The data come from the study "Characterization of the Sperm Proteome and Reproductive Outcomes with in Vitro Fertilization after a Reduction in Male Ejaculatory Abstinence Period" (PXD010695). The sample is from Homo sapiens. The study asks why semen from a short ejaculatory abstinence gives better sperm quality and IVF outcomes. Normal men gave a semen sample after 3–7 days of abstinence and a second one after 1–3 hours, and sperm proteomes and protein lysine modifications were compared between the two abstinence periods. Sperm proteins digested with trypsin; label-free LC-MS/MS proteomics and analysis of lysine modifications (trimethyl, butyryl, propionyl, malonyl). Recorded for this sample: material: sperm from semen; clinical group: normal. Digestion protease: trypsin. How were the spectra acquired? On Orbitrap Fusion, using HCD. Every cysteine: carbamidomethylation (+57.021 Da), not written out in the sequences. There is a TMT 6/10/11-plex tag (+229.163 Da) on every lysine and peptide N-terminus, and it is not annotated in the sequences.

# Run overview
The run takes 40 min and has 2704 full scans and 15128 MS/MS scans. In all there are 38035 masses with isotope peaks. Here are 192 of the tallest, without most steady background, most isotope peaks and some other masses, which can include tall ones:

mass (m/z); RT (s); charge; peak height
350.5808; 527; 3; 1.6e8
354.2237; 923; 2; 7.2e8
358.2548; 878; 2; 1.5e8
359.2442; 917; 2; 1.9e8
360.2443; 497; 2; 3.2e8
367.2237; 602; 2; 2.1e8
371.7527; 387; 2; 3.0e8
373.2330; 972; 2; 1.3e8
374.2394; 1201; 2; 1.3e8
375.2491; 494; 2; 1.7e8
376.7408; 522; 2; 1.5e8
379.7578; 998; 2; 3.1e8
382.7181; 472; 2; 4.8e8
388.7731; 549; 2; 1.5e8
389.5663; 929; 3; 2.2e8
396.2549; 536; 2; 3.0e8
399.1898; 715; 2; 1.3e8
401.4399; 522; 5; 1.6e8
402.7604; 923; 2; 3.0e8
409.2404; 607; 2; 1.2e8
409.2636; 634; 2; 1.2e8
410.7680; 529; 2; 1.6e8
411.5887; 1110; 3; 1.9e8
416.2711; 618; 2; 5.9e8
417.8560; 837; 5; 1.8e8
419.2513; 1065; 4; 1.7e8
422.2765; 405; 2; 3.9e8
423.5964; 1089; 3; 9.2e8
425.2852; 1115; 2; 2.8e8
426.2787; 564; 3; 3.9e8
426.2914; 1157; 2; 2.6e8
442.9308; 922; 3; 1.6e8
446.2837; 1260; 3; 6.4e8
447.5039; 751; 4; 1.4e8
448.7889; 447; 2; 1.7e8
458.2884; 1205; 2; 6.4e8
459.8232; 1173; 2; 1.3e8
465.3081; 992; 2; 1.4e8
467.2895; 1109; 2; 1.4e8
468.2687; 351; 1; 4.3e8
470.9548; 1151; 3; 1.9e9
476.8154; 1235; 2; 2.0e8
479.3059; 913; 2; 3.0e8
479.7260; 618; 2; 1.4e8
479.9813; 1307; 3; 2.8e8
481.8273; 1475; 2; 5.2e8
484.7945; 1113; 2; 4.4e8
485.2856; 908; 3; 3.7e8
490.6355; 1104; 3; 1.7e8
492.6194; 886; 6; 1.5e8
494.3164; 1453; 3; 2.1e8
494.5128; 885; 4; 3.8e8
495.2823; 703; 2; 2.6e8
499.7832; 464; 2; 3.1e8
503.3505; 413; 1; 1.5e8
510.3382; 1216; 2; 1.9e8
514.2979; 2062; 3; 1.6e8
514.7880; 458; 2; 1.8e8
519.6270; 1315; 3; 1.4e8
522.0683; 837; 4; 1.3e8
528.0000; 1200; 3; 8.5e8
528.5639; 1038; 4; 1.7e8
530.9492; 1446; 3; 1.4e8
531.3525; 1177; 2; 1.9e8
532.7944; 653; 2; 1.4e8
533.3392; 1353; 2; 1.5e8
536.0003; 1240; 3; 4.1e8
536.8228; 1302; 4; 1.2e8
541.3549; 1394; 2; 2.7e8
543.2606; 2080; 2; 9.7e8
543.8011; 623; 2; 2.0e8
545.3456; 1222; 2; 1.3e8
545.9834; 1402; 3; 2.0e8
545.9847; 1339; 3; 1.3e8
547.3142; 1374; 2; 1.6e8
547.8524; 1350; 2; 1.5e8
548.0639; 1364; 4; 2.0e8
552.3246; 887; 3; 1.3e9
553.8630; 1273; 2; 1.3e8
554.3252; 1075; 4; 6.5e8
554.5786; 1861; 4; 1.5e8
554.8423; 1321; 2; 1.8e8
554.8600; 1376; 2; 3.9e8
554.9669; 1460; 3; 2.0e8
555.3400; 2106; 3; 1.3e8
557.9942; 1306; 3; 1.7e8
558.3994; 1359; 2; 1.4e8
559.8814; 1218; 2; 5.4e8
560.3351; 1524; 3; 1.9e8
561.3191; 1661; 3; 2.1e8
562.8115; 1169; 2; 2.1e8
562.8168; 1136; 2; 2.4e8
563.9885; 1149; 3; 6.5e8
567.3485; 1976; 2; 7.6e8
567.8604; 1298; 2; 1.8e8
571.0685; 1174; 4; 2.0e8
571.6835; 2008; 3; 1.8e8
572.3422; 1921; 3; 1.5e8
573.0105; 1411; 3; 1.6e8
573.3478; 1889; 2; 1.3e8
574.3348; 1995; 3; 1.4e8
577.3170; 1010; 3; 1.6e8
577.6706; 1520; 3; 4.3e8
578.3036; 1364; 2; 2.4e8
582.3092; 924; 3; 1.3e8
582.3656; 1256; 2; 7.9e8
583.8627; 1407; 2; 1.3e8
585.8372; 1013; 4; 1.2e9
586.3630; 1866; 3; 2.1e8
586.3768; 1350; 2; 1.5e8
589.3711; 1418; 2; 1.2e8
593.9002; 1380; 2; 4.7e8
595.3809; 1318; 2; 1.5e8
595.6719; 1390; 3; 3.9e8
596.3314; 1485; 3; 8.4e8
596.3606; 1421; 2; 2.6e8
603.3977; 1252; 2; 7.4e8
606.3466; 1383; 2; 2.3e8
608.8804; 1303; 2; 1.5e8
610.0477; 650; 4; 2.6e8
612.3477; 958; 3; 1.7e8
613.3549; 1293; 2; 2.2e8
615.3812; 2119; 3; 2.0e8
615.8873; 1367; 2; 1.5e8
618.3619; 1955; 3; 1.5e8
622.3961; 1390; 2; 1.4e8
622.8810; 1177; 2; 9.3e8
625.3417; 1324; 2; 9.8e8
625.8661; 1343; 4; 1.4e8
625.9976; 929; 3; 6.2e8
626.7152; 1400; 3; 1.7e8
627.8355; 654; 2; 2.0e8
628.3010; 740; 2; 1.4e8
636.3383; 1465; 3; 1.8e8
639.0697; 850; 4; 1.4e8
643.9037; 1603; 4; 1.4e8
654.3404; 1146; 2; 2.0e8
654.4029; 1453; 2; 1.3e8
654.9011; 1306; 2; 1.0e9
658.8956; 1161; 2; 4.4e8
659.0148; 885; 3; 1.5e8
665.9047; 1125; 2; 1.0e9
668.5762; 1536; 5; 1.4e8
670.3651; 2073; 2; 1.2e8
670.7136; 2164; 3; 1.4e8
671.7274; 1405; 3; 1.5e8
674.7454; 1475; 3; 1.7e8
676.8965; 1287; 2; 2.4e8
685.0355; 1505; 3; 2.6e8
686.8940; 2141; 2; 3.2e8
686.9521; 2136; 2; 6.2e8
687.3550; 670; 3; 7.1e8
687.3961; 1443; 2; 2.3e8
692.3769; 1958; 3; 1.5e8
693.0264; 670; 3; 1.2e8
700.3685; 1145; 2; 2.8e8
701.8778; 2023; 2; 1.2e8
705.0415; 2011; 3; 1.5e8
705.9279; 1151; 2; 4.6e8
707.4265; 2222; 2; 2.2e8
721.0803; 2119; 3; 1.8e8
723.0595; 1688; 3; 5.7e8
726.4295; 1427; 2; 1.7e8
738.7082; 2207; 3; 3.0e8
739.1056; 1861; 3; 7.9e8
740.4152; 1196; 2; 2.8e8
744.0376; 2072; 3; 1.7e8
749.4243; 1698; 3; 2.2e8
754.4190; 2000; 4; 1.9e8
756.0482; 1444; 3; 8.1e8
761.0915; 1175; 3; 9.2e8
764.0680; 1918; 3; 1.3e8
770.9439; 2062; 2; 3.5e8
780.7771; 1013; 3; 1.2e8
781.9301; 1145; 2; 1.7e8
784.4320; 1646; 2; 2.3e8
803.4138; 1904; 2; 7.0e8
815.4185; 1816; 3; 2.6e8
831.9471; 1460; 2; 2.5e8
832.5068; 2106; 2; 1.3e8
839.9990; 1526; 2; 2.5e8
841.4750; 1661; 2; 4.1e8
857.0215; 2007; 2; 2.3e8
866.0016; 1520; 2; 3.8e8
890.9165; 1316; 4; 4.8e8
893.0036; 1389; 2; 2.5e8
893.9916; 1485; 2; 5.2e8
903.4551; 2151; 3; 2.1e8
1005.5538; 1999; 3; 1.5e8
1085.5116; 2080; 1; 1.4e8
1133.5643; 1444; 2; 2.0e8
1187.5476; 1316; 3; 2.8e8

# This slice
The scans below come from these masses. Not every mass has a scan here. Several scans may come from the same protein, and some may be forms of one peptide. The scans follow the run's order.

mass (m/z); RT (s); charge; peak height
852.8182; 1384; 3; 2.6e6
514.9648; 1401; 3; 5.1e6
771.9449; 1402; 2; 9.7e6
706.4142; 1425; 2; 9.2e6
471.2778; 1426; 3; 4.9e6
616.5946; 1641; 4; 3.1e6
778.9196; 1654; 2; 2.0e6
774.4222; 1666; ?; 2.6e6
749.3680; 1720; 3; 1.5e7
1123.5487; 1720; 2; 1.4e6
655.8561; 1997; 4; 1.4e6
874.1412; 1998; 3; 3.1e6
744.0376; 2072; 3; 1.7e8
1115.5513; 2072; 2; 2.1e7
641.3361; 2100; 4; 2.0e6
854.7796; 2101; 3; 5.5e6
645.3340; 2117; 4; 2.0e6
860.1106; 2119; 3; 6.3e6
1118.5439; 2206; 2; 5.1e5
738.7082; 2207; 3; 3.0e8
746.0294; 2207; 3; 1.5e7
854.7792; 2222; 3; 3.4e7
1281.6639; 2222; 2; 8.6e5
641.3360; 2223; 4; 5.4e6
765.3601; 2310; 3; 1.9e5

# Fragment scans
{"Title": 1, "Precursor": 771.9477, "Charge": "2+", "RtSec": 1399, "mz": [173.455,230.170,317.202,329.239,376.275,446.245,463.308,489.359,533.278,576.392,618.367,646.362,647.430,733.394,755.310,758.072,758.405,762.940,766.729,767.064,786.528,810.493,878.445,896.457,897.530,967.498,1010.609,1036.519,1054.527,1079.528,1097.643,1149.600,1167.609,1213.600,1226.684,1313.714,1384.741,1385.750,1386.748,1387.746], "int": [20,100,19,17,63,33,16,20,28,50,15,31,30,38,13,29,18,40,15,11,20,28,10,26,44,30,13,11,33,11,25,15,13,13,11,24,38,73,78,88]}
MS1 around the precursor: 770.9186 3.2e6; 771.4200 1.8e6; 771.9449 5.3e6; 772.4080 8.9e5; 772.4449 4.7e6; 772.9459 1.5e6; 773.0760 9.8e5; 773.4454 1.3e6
Assigned peaks: 230.170 is cleaved tag, 317.202 is b1, 376.275 is y1, 446.245 is b2, 489.359 is y2, 533.278 is b3, 576.392 is y3, 618.367 is a4, 646.362 is b4, 647.430 is y4, 733.394 is b5, 762.940 is prec-H2O++, 810.493 is y5, 878.445 is b6-H2O, 896.457 is b6, 897.530 is y6, 967.498 is b7, 1010.609 is y7, 1036.519 is b8-H2O, 1054.527 is b8, 1097.643 is y8, 1149.600 is b9-H2O, 1167.609 is b9, 1226.684 is y9
Leading candidate: SQ(deam)SLSYASLK
Certainty: probable

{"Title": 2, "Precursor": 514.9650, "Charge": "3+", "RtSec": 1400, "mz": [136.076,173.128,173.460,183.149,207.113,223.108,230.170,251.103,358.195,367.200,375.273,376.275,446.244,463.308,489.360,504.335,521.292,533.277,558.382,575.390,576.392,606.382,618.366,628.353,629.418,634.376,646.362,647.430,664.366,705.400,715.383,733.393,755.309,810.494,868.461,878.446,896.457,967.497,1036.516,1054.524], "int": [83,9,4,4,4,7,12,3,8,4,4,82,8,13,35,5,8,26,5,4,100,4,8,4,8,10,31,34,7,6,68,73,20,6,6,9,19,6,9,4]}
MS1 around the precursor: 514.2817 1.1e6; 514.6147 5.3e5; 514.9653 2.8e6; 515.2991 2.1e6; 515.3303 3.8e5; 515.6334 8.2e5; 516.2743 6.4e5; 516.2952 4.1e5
Same neutral mass as scan 1, at another charge and at about the same time. Recurring here: scan 1's b6, b7, b8, y1, y2, y3, y4 and y5.
Assigned peaks: 136.076 is Imm-Y, 223.108 is SY-CO internal, 230.170 is cleaved tag, 251.103 is SY internal, 376.275 is y1, 446.244 is b2, 489.360 is y2, 533.277 is b3, 558.382 is y3-H2O, 576.392 is y3, 618.366 is a4, 628.353 is b4-H2O, 629.418 is y4-H2O, 646.362 is b4, 647.430 is y4, 705.400 is a5, 715.383 is b5-H2O, 733.393 is b5, 810.494 is y5, 868.461 is a6, 878.446 is b6-H2O, 896.457 is b6, 967.497 is b7, 1036.516 is b8-H2O, 1054.524 is b8
Leading candidate: SQ(deam)SLSYASLK
Certainty: secure

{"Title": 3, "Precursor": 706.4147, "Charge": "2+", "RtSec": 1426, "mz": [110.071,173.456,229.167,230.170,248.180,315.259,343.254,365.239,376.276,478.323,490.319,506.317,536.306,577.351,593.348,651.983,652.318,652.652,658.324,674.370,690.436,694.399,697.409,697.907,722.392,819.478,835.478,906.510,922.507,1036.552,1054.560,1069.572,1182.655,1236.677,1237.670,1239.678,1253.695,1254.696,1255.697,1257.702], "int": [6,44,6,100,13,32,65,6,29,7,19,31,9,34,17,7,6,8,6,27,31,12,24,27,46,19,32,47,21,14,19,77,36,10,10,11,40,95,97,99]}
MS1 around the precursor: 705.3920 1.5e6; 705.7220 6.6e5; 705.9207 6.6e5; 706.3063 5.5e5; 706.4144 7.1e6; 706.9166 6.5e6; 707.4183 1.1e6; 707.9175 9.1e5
Assigned peaks: 230.170 is cleaved tag, 315.259 is a1, 343.254 is b1, 376.276 is y1, 478.323 is a2, 490.319 is y2, 506.317 is b2, 577.351 is y3, 593.348 is b3, 690.436 is y4, 694.399 is a4, 697.409 is prec-H2O++, 697.907 is prec-NH3++, 722.392 is b4, 819.478 is y5, 835.478 is b5, 906.510 is y6, 922.507 is b6, 1036.552 is b7, 1069.572 is y7
Leading candidate: LYSELSNK
Certainty: secure

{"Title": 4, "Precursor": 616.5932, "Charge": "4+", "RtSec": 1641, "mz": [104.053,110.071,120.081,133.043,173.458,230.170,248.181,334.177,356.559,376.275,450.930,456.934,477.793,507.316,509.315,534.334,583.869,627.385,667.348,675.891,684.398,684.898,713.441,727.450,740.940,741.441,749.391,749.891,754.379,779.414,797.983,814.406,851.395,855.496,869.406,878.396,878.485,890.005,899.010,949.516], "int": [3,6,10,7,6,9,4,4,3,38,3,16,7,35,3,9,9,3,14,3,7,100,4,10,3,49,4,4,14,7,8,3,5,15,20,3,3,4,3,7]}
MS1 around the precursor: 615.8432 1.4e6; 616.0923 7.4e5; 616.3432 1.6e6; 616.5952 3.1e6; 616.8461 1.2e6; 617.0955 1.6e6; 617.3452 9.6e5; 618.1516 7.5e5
Assigned peaks: 104.053 is Imm-M, 110.071 is Imm-H, 133.043 is Imm-C(cam), 230.170 is cleaved tag, 334.177 is y3++, 356.559 is b5+++, 376.275 is y1, 456.934 is b8+++, 477.793 is b4++, 507.316 is y2, 534.334 is b5++, 583.869 is b6++, 627.385 is b7++, 667.348 is y3, 675.891 is b8-H2O++, 684.898 is b8++, 741.441 is b9++, 754.379 is y4, 797.983 is b10++, 851.395 is y5-H2O, 855.496 is b11++, 869.406 is y5, 890.005 is b12-H2O++, 899.010 is b12++
Leading candidate: HTKEIVSDLIDSCMK
Certainty: secure

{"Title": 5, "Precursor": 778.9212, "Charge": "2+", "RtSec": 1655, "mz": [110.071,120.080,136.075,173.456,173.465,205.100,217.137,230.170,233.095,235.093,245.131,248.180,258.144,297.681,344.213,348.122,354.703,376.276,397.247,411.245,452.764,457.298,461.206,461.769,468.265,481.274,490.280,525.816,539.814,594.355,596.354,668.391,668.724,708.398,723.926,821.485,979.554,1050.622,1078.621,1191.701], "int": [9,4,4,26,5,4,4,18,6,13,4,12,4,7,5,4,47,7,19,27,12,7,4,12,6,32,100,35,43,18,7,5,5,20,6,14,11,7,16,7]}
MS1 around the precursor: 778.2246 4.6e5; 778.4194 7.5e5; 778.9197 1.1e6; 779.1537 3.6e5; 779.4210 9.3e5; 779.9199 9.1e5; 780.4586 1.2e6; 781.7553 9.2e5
Assigned peaks: 110.071 is Imm-H, 205.100 is MT-CO internal, 217.137 is LM-CO internal, 230.170 is cleaved tag, 233.095 is MT internal, 235.093 is y2, 245.131 is LM internal, 258.144 is TGV internal, 344.213 is b1, 348.122 is y3-H2O, 452.764 is b6-H2O++, 457.298 is b2, 461.206 is y4-H2O, 461.769 is b6++, 481.274 is b7-H2O++, 490.280 is b7++, 539.814 is b8++, 594.355 is b3, 596.354 is b9++, 708.398 is b4, 821.485 is b5, 979.554 is b7, 1050.622 is a8, 1078.621 is b8, 1191.701 is b9
Leading candidate: NLHNITGVLMTD
Certainty: secure

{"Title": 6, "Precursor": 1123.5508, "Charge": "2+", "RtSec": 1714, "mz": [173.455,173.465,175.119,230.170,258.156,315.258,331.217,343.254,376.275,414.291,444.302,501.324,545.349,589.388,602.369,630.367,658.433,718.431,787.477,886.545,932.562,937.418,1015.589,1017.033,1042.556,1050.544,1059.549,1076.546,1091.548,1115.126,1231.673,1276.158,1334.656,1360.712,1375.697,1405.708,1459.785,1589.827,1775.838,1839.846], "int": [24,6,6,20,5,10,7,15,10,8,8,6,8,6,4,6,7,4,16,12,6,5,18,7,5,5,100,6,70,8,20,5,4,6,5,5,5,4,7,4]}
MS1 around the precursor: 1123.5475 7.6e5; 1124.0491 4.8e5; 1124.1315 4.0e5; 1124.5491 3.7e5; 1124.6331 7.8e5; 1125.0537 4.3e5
Assigned peaks: 175.119 is y1, 230.170 is cleaved tag, 258.156 is y2-CH4SO, 315.258 is a1, 343.254 is b1, 414.291 is b2, 501.324 is b3, 602.369 is a4, 630.367 is b4, 1042.556 is y10-CH4SO, 1076.546 is b8-CH4SO, 1091.548 is prec-CH4SO++, 1334.656 is y12-CH4SO, 1375.697 is b11-CH4SO, 1589.827 is b13-CH4SO, 1839.846 is y17-CH4SO
Leading candidate: IASEM(ox)AYEAVELTAAEM(ox)R
Certainty: probable
Another precursor seems to contribute: TITLEVEPSDTIENVK, 2+, precursor 1123.63. Ions: 376.275 is y1, 444.302 is b2, 545.349 is b3, 589.388 is y3, 658.433 is b4, 718.431 is y4, 787.477 is b5, 886.545 is b6, 932.562 is y6, 1015.589 is b7, 1231.673 is y9, 1360.712 is y10, 1459.785 is y11

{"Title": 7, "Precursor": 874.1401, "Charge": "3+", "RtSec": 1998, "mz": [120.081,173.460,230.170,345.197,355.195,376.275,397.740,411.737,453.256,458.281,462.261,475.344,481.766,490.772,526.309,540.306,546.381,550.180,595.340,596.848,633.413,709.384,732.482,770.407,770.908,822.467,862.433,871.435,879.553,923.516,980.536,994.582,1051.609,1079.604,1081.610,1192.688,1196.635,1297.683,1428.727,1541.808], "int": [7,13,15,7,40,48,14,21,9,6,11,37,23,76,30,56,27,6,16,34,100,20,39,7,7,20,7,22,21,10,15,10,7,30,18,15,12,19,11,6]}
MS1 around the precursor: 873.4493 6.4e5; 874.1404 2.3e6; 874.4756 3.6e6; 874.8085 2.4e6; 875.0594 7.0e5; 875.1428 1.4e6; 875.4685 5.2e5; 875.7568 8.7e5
Assigned peaks: 120.081 is Imm-F, 230.170 is cleaved tag, 345.197 is b1, 355.195 is b4++, 376.275 is y1, 411.737 is b5++, 453.256 is b6-H2O++, 458.281 is b2, 462.261 is b6++, 475.344 is y2, 481.766 is b7-H2O++, 490.772 is b7++, 540.306 is b8++, 546.381 is y3, 595.340 is b3, 596.848 is b9++, 633.413 is y4, 709.384 is b4, 732.482 is y5, 770.407 is b12++, 770.908 is b12++ isotope, 822.467 is b5, 862.433 is b14-H2O++, 871.435 is b14++, 879.553 is y6, 923.516 is b6, 980.536 is b7, 994.582 is y7, 1051.609 is a8, 1079.604 is b8, 1081.610 is y8, 1192.688 is b9, 1196.635 is y9, 1297.683 is y10, 1428.727 is y11, 1541.808 is y12
Leading candidate: N(deam)LHNITGVLMTDSDFVSAVK
Certainty: secure

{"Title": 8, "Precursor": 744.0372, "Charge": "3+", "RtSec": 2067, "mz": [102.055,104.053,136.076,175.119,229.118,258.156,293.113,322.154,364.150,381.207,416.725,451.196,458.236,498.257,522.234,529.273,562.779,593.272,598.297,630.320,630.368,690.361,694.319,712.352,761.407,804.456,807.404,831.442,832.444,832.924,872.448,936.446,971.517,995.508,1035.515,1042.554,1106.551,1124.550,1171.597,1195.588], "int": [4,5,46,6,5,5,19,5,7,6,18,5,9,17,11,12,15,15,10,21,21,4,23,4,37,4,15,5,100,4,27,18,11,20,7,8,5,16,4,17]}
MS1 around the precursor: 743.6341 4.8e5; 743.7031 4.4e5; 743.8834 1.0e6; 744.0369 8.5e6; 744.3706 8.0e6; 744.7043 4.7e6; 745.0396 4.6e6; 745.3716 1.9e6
Assigned peaks: 102.055 is Imm-E, 104.053 is Imm-M, 136.076 is Imm-Y, 175.119 is y1, 229.118 is VE internal, 258.156 is y2-CH4SO, 293.113 is YE internal, 322.154 is y2, 364.150 is AYE internal, 451.196 is y3, 458.236 is y4-CH4SO, 522.234 is y4, 529.273 is y5-CH4SO, 593.272 is y5, 630.320 is y6-CH4SO, 630.368 is b4, 694.319 is y6, 761.407 is b5, 807.404 is y7, 832.444 is b6, 872.448 is y8-CH4SO, 936.446 is y8, 971.517 is y9-CH4SO, 995.508 is b7, 1035.515 is y9, 1042.554 is y10-CH4SO, 1106.551 is y10, 1124.550 is b8, 1171.597 is y11-CH4SO, 1195.588 is b9
Leading candidate: IASEMAYEAVELTAAEM(ox)R
Certainty: secure

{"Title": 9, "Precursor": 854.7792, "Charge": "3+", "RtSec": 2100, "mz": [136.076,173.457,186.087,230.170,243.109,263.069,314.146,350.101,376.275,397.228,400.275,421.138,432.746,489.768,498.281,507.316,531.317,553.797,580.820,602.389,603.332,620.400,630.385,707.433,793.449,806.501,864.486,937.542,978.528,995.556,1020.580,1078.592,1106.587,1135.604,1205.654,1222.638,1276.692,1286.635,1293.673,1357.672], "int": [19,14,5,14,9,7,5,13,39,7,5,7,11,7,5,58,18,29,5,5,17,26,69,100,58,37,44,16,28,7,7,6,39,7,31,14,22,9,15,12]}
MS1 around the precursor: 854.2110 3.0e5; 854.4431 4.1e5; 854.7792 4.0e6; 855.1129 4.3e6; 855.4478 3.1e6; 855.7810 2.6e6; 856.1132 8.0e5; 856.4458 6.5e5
Assigned peaks: 136.076 is Imm-Y, 186.087 is AN internal, 230.170 is cleaved tag, 243.109 is NQ internal, 263.069 is DM(ox) internal, 314.146 is ANQ internal, 350.101 is SDM(ox) internal, 376.275 is y1, 400.275 is b2, 421.138 is ASDM(ox) internal, 507.316 is y2, 531.317 is b3, 602.389 is y3-H2O, 620.400 is y3, 630.385 is b4, 707.433 is y4, 793.449 is b5, 806.501 is y5, 864.486 is b6, 937.542 is y6, 978.528 is b7, 1020.580 is y7-CH4SO, 1078.592 is a8, 1106.587 is b8, 1135.604 is y8-CH4SO, 1205.654 is b9, 1222.638 is y9-CH4SO, 1276.692 is b10, 1286.635 is y9, 1293.673 is y10-CH4SO, 1357.672 is y10
Leading candidate: GLMVYANQVASDM(ox)MVSLMK
Certainty: probable

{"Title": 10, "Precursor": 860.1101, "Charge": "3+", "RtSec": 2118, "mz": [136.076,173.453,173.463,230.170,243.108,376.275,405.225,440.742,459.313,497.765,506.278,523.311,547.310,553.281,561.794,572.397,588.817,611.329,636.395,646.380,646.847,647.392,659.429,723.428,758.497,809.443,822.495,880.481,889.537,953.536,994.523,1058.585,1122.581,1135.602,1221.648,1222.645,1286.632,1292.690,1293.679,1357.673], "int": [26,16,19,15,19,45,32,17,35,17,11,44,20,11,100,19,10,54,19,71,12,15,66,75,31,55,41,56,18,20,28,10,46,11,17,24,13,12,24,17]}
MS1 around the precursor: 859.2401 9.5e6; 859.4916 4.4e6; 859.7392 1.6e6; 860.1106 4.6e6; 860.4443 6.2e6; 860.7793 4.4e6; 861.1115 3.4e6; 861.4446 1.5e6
Compared with scan 9, this peptide measures about 15.99 Da heavier. Shared peaks include that scan's y1, y9 and y10. Shifted by that mass: that scan's b3 to 547.310, b4 to 646.380, b5 to 809.443, b6 to 880.481, b7 to 994.523.
Assigned peaks: 136.076 is Imm-Y, 230.170 is cleaved tag, 243.108 is NQ internal, 376.275 is y1, 459.313 is y2-CH4SO, 523.311 is y2, 547.310 is b3, 572.397 is y3-CH4SO, 636.395 is y3, 646.380 is b4, 659.429 is y4-CH4SO, 723.428 is y4, 758.497 is y5-CH4SO, 809.443 is b5, 822.495 is y5, 880.481 is b6, 889.537 is y6-CH4SO, 953.536 is y6, 994.523 is b7, 1058.585 is b8-CH4SO, 1122.581 is b8, 1135.602 is y8-CH4SO, 1221.648 is b9, 1222.645 is y9-CH4SO, 1286.632 is y9, 1292.690 is b10, 1293.679 is y10-CH4SO, 1357.673 is y10
Leading candidate: GLM(ox)VYANQVASDMMVSLM(ox)K
Certainty: secure

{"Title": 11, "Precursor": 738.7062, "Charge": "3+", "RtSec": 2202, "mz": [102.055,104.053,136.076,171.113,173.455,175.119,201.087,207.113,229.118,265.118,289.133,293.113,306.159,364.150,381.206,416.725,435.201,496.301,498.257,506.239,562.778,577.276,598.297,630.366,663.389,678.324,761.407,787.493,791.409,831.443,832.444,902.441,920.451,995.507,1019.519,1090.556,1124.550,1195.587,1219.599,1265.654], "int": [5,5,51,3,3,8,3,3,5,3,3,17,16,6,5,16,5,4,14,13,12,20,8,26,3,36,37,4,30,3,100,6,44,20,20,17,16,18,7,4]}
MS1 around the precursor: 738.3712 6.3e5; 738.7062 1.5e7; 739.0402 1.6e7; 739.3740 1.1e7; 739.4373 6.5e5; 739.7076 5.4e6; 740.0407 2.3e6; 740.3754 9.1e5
Relative to scan 8, the neutral mass is about 15.99 Da lighter. The peaks in common include scan 8's b4, b5, b6, b7, b8, b9 and y1. Shifted by that mass: scan 8's y2 to 306.159, y3 to 435.201, y4 to 506.239, y5 to 577.276, y6 to 678.324.
Assigned peaks: 102.055 is Imm-E, 104.053 is Imm-M, 136.076 is Imm-Y, 171.113 is AV internal, 175.119 is y1, 201.087 is EA internal, 229.118 is VE internal, 265.118 is YE-CO internal, 289.133 is y2-NH3, 293.113 is YE internal, 306.159 is y2, 364.150 is AYE internal, 435.201 is y3, 506.239 is y4, 577.276 is y5, 630.366 is b4, 678.324 is y6, 761.407 is b5, 791.409 is y7, 832.444 is b6, 902.441 is y8-H2O, 920.451 is y8, 995.507 is b7, 1019.519 is y9, 1090.556 is y10, 1124.550 is b8, 1195.587 is b9, 1219.599 is y11
Leading candidate: IASEMAYEAVELTAAEMR
Certainty: secure

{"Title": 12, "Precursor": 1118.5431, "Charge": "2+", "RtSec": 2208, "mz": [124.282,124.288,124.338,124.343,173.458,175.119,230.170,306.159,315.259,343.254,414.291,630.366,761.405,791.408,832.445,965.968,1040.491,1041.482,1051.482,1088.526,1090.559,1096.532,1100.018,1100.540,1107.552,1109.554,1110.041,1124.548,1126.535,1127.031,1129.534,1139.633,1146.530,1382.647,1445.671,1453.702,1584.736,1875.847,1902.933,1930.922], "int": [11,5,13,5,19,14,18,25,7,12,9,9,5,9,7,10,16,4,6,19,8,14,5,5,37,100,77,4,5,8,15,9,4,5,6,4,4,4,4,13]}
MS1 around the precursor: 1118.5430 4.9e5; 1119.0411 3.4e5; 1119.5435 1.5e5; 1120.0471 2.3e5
Against scan 11, the neutral mass is about 21.97 Da heavier. Shared peaks include scan 11's y1, y2, y7 and y10. Shifted by that mass: that scan's b8 to 1146.530.
Assigned peaks: 175.119 is y1, 230.170 is cleaved tag, 306.159 is y2, 315.259 is a1, 343.254 is b1, 414.291 is b2, 791.408 is y7, 1090.559 is y10, 1146.530 is b8, 1445.671 is b11, 1453.702 is y13, 1584.736 is y14, 1902.933 is a16, 1930.922 is b16
Leading candidate: IASEMAYEAVELTAAEMR + a sodium ion in place of a proton (+21.982 Da) (site open)
Certainty: probable

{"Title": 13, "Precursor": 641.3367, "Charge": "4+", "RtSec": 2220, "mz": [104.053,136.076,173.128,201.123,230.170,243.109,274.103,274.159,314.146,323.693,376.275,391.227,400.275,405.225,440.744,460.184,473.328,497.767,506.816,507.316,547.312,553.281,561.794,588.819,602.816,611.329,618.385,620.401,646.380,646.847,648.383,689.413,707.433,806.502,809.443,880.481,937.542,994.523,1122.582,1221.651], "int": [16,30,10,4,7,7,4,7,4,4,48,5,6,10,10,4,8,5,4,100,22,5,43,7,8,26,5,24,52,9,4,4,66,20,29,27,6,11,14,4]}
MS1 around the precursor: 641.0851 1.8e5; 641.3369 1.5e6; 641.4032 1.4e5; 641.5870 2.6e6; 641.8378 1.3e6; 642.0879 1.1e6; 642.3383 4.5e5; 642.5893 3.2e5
The same neutral mass as scan 9, at another charge, but 2 min later. A modification may sit on another residue here, which would move the fragments between the two sites. Shared peaks include that scan's b2, y1, y2, y3, y4, y5 and y6.
Assigned peaks: 104.053 is Imm-M, 136.076 is Imm-Y, 173.128 is SL-CO internal, 201.123 is SL internal, 230.170 is cleaved tag, 243.109 is NQ internal, 274.103 is ASD internal, 314.146 is ANQ internal, 376.275 is y1, 400.275 is b2, 507.316 is y2, 547.312 is b3, 618.385 is a4, 620.401 is y3, 646.380 is b4, 707.433 is y4, 806.502 is y5, 809.443 is b5, 880.481 is b6, 937.542 is y6, 994.523 is b7, 1122.582 is b8, 1221.651 is b9
Leading candidate: GLM(ox)VYANQVASDMMVSLMK
Certainty: secure

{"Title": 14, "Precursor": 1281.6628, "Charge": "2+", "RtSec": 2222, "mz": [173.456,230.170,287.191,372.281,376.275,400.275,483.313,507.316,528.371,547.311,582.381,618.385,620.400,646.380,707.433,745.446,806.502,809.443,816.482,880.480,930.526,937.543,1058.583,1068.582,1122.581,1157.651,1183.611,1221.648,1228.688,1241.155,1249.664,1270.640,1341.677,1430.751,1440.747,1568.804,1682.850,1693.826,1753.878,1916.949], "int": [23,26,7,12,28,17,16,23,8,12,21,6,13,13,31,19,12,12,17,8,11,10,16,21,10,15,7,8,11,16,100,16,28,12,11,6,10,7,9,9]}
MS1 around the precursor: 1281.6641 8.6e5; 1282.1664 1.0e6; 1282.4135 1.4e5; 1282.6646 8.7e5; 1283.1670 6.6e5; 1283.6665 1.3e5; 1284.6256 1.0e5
The same neutral mass as scan 9, in a different charge state, but 2 min later. A modification may sit on another residue here, which would move the fragments between the two sites. Recurring here: scan 9's b2, y1, y2, y3, y4, y5 and y6.
Assigned peaks: 230.170 is cleaved tag, 287.191 is b1, 372.281 is a2, 376.275 is y1, 400.275 is b2, 483.313 is b3-CH4SO, 507.316 is y2, 547.311 is b3, 582.381 is b4-CH4SO, 618.385 is a4, 620.400 is y3, 646.380 is b4, 707.433 is y4, 745.446 is b5-CH4SO, 806.502 is y5, 809.443 is b5, 816.482 is b6-CH4SO, 880.480 is b6, 930.526 is b7-CH4SO, 937.543 is y6, 1058.583 is b8-CH4SO, 1068.582 is y7, 1122.581 is b8, 1157.651 is b9-CH4SO, 1183.611 is y8, 1221.648 is b9, 1228.688 is b10-CH4SO, 1249.664 is prec-CH4SO++, 1270.640 is y9, 1341.677 is y10, 1430.751 is b12-CH4SO, 1440.747 is y11, 1568.804 is y12, 1682.850 is y13, 1753.878 is y14, 1916.949 is y15
Leading candidate: GLM(ox)VYANQVASDMMVSLMK
Certainty: secure

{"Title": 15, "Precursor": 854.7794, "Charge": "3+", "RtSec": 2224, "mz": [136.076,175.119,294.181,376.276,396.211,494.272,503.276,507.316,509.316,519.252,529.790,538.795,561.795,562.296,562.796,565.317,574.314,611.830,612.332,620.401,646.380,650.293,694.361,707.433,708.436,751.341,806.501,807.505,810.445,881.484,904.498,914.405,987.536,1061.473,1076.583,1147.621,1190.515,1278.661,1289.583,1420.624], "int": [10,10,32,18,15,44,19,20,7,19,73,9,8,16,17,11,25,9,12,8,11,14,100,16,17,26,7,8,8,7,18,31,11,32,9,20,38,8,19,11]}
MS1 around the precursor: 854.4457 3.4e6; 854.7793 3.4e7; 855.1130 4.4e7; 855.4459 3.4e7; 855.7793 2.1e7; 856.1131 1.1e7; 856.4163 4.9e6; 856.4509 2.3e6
The same precursor as scan 9, but 2 min later. A modification may sit on another residue here, which would move the fragments between the two sites. The peaks in common include scan 9's y1, y2, y3, y4 and y5.
Assigned peaks: 136.076 is Imm-Y, 376.276 is y1, 507.316 is y2, 620.401 is y3, 646.380 is b4, 707.433 is y4, 806.501 is y5
Leading candidate: GLM(ox)VYANQVASDMMVSLMK
Certainty: probable

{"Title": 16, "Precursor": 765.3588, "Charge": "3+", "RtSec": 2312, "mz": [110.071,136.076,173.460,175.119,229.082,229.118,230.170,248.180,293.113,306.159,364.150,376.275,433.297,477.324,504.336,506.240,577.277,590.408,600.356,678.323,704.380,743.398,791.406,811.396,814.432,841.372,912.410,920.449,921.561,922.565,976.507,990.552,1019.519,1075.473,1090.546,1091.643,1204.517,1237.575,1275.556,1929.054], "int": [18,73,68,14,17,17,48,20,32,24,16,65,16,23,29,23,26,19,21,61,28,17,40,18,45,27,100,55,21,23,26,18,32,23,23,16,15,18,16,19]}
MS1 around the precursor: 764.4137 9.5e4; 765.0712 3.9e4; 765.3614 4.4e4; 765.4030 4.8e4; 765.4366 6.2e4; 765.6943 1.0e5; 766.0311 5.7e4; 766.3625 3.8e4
Compared with scan 11, this peptide measures about 79.96 Da heavier. Shared peaks include scan 11's y2, y4, y5, y6, y7, y8, y9 and y10. Moved by the same mass: scan 11's b5 to 841.372, b6 to 912.410, b7 to 1075.473, b8 to 1204.517, b9 to 1275.556.
Assigned peaks: 136.076 is Imm-Y, 175.119 is y1, 229.118 is VE internal, 230.170 is cleaved tag, 293.113 is YE internal, 306.159 is y2, 364.150 is AYE internal, 506.240 is y4, 577.277 is y5, 678.323 is y6, 743.398 is b5-H3PO4, 791.406 is y7, 814.432 is b6-H3PO4, 841.372 is b5, 912.410 is b6, 920.449 is y8, 1019.519 is y9, 1075.473 is b7, 1090.546 is y10, 1204.517 is b8, 1275.556 is b9
Leading candidate: IAS(ph)EMAYEAVELTAAEMR
Certainty: probable

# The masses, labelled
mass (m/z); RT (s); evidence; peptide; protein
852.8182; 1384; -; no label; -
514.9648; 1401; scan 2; SQ(deam)SLSYASLK; AKAP4
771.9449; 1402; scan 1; SQ(deam)SLSYASLK; AKAP4
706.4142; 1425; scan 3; LYSELSNK; AKAP4
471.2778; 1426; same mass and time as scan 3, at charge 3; LYSELSNK; AKAP4
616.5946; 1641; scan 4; HTKEIVSDLIDSCMK; AKAP4
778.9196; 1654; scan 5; NLHNITGVLMTD; AKAP4
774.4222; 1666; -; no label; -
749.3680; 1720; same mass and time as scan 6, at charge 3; IASEM(ox)AYEAVELTAAEM(ox)R; AKAP4
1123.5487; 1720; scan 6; IASEM(ox)AYEAVELTAAEM(ox)R; AKAP4
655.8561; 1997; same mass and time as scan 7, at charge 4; N(deam)LHNITGVLMTDSDFVSAVK; AKAP4
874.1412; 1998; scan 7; N(deam)LHNITGVLMTDSDFVSAVK; AKAP4
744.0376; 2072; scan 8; IASEMAYEAVELTAAEM(ox)R; AKAP4
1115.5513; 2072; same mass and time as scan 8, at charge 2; IASEMAYEAVELTAAEM(ox)R; AKAP4
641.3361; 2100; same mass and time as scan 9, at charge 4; GLMVYANQVASDM(ox)MVSLMK; AKAP4
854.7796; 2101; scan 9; GLMVYANQVASDM(ox)MVSLMK; AKAP4
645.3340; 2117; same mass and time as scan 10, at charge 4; GLM(ox)VYANQVASDMMVSLM(ox)K; AKAP4
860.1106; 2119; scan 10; GLM(ox)VYANQVASDMMVSLM(ox)K; AKAP4
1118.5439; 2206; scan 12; IASEMAYEAVELTAAEMR + a sodium ion in place of a proton (+21.982 Da) (site open); AKAP4
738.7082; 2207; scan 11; IASEMAYEAVELTAAEMR; AKAP4
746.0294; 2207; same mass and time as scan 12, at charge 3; IASEMAYEAVELTAAEMR with a sodium ion in place of a proton (+21.982 Da); the site is not settled; AKAP4
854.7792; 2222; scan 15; GLM(ox)VYANQVASDMMVSLMK; AKAP4
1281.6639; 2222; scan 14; GLM(ox)VYANQVASDMMVSLMK; AKAP4
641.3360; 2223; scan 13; GLM(ox)VYANQVASDMMVSLMK; AKAP4
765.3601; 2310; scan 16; IAS(ph)EMAYEAVELTAAEMR; AKAP4

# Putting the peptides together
- Scans 1, 2, 3, 4, 5, 6, 7, 8, 9, 10, 11, 12, 13, 14, 15 and 16: 7 peptides of A-kinase anchor protein 4 (AKAP4, Q5JQC9). These scans cover residues 270-287, 302-309, 332-350, 374-408 and 443-452 of its 854 residues.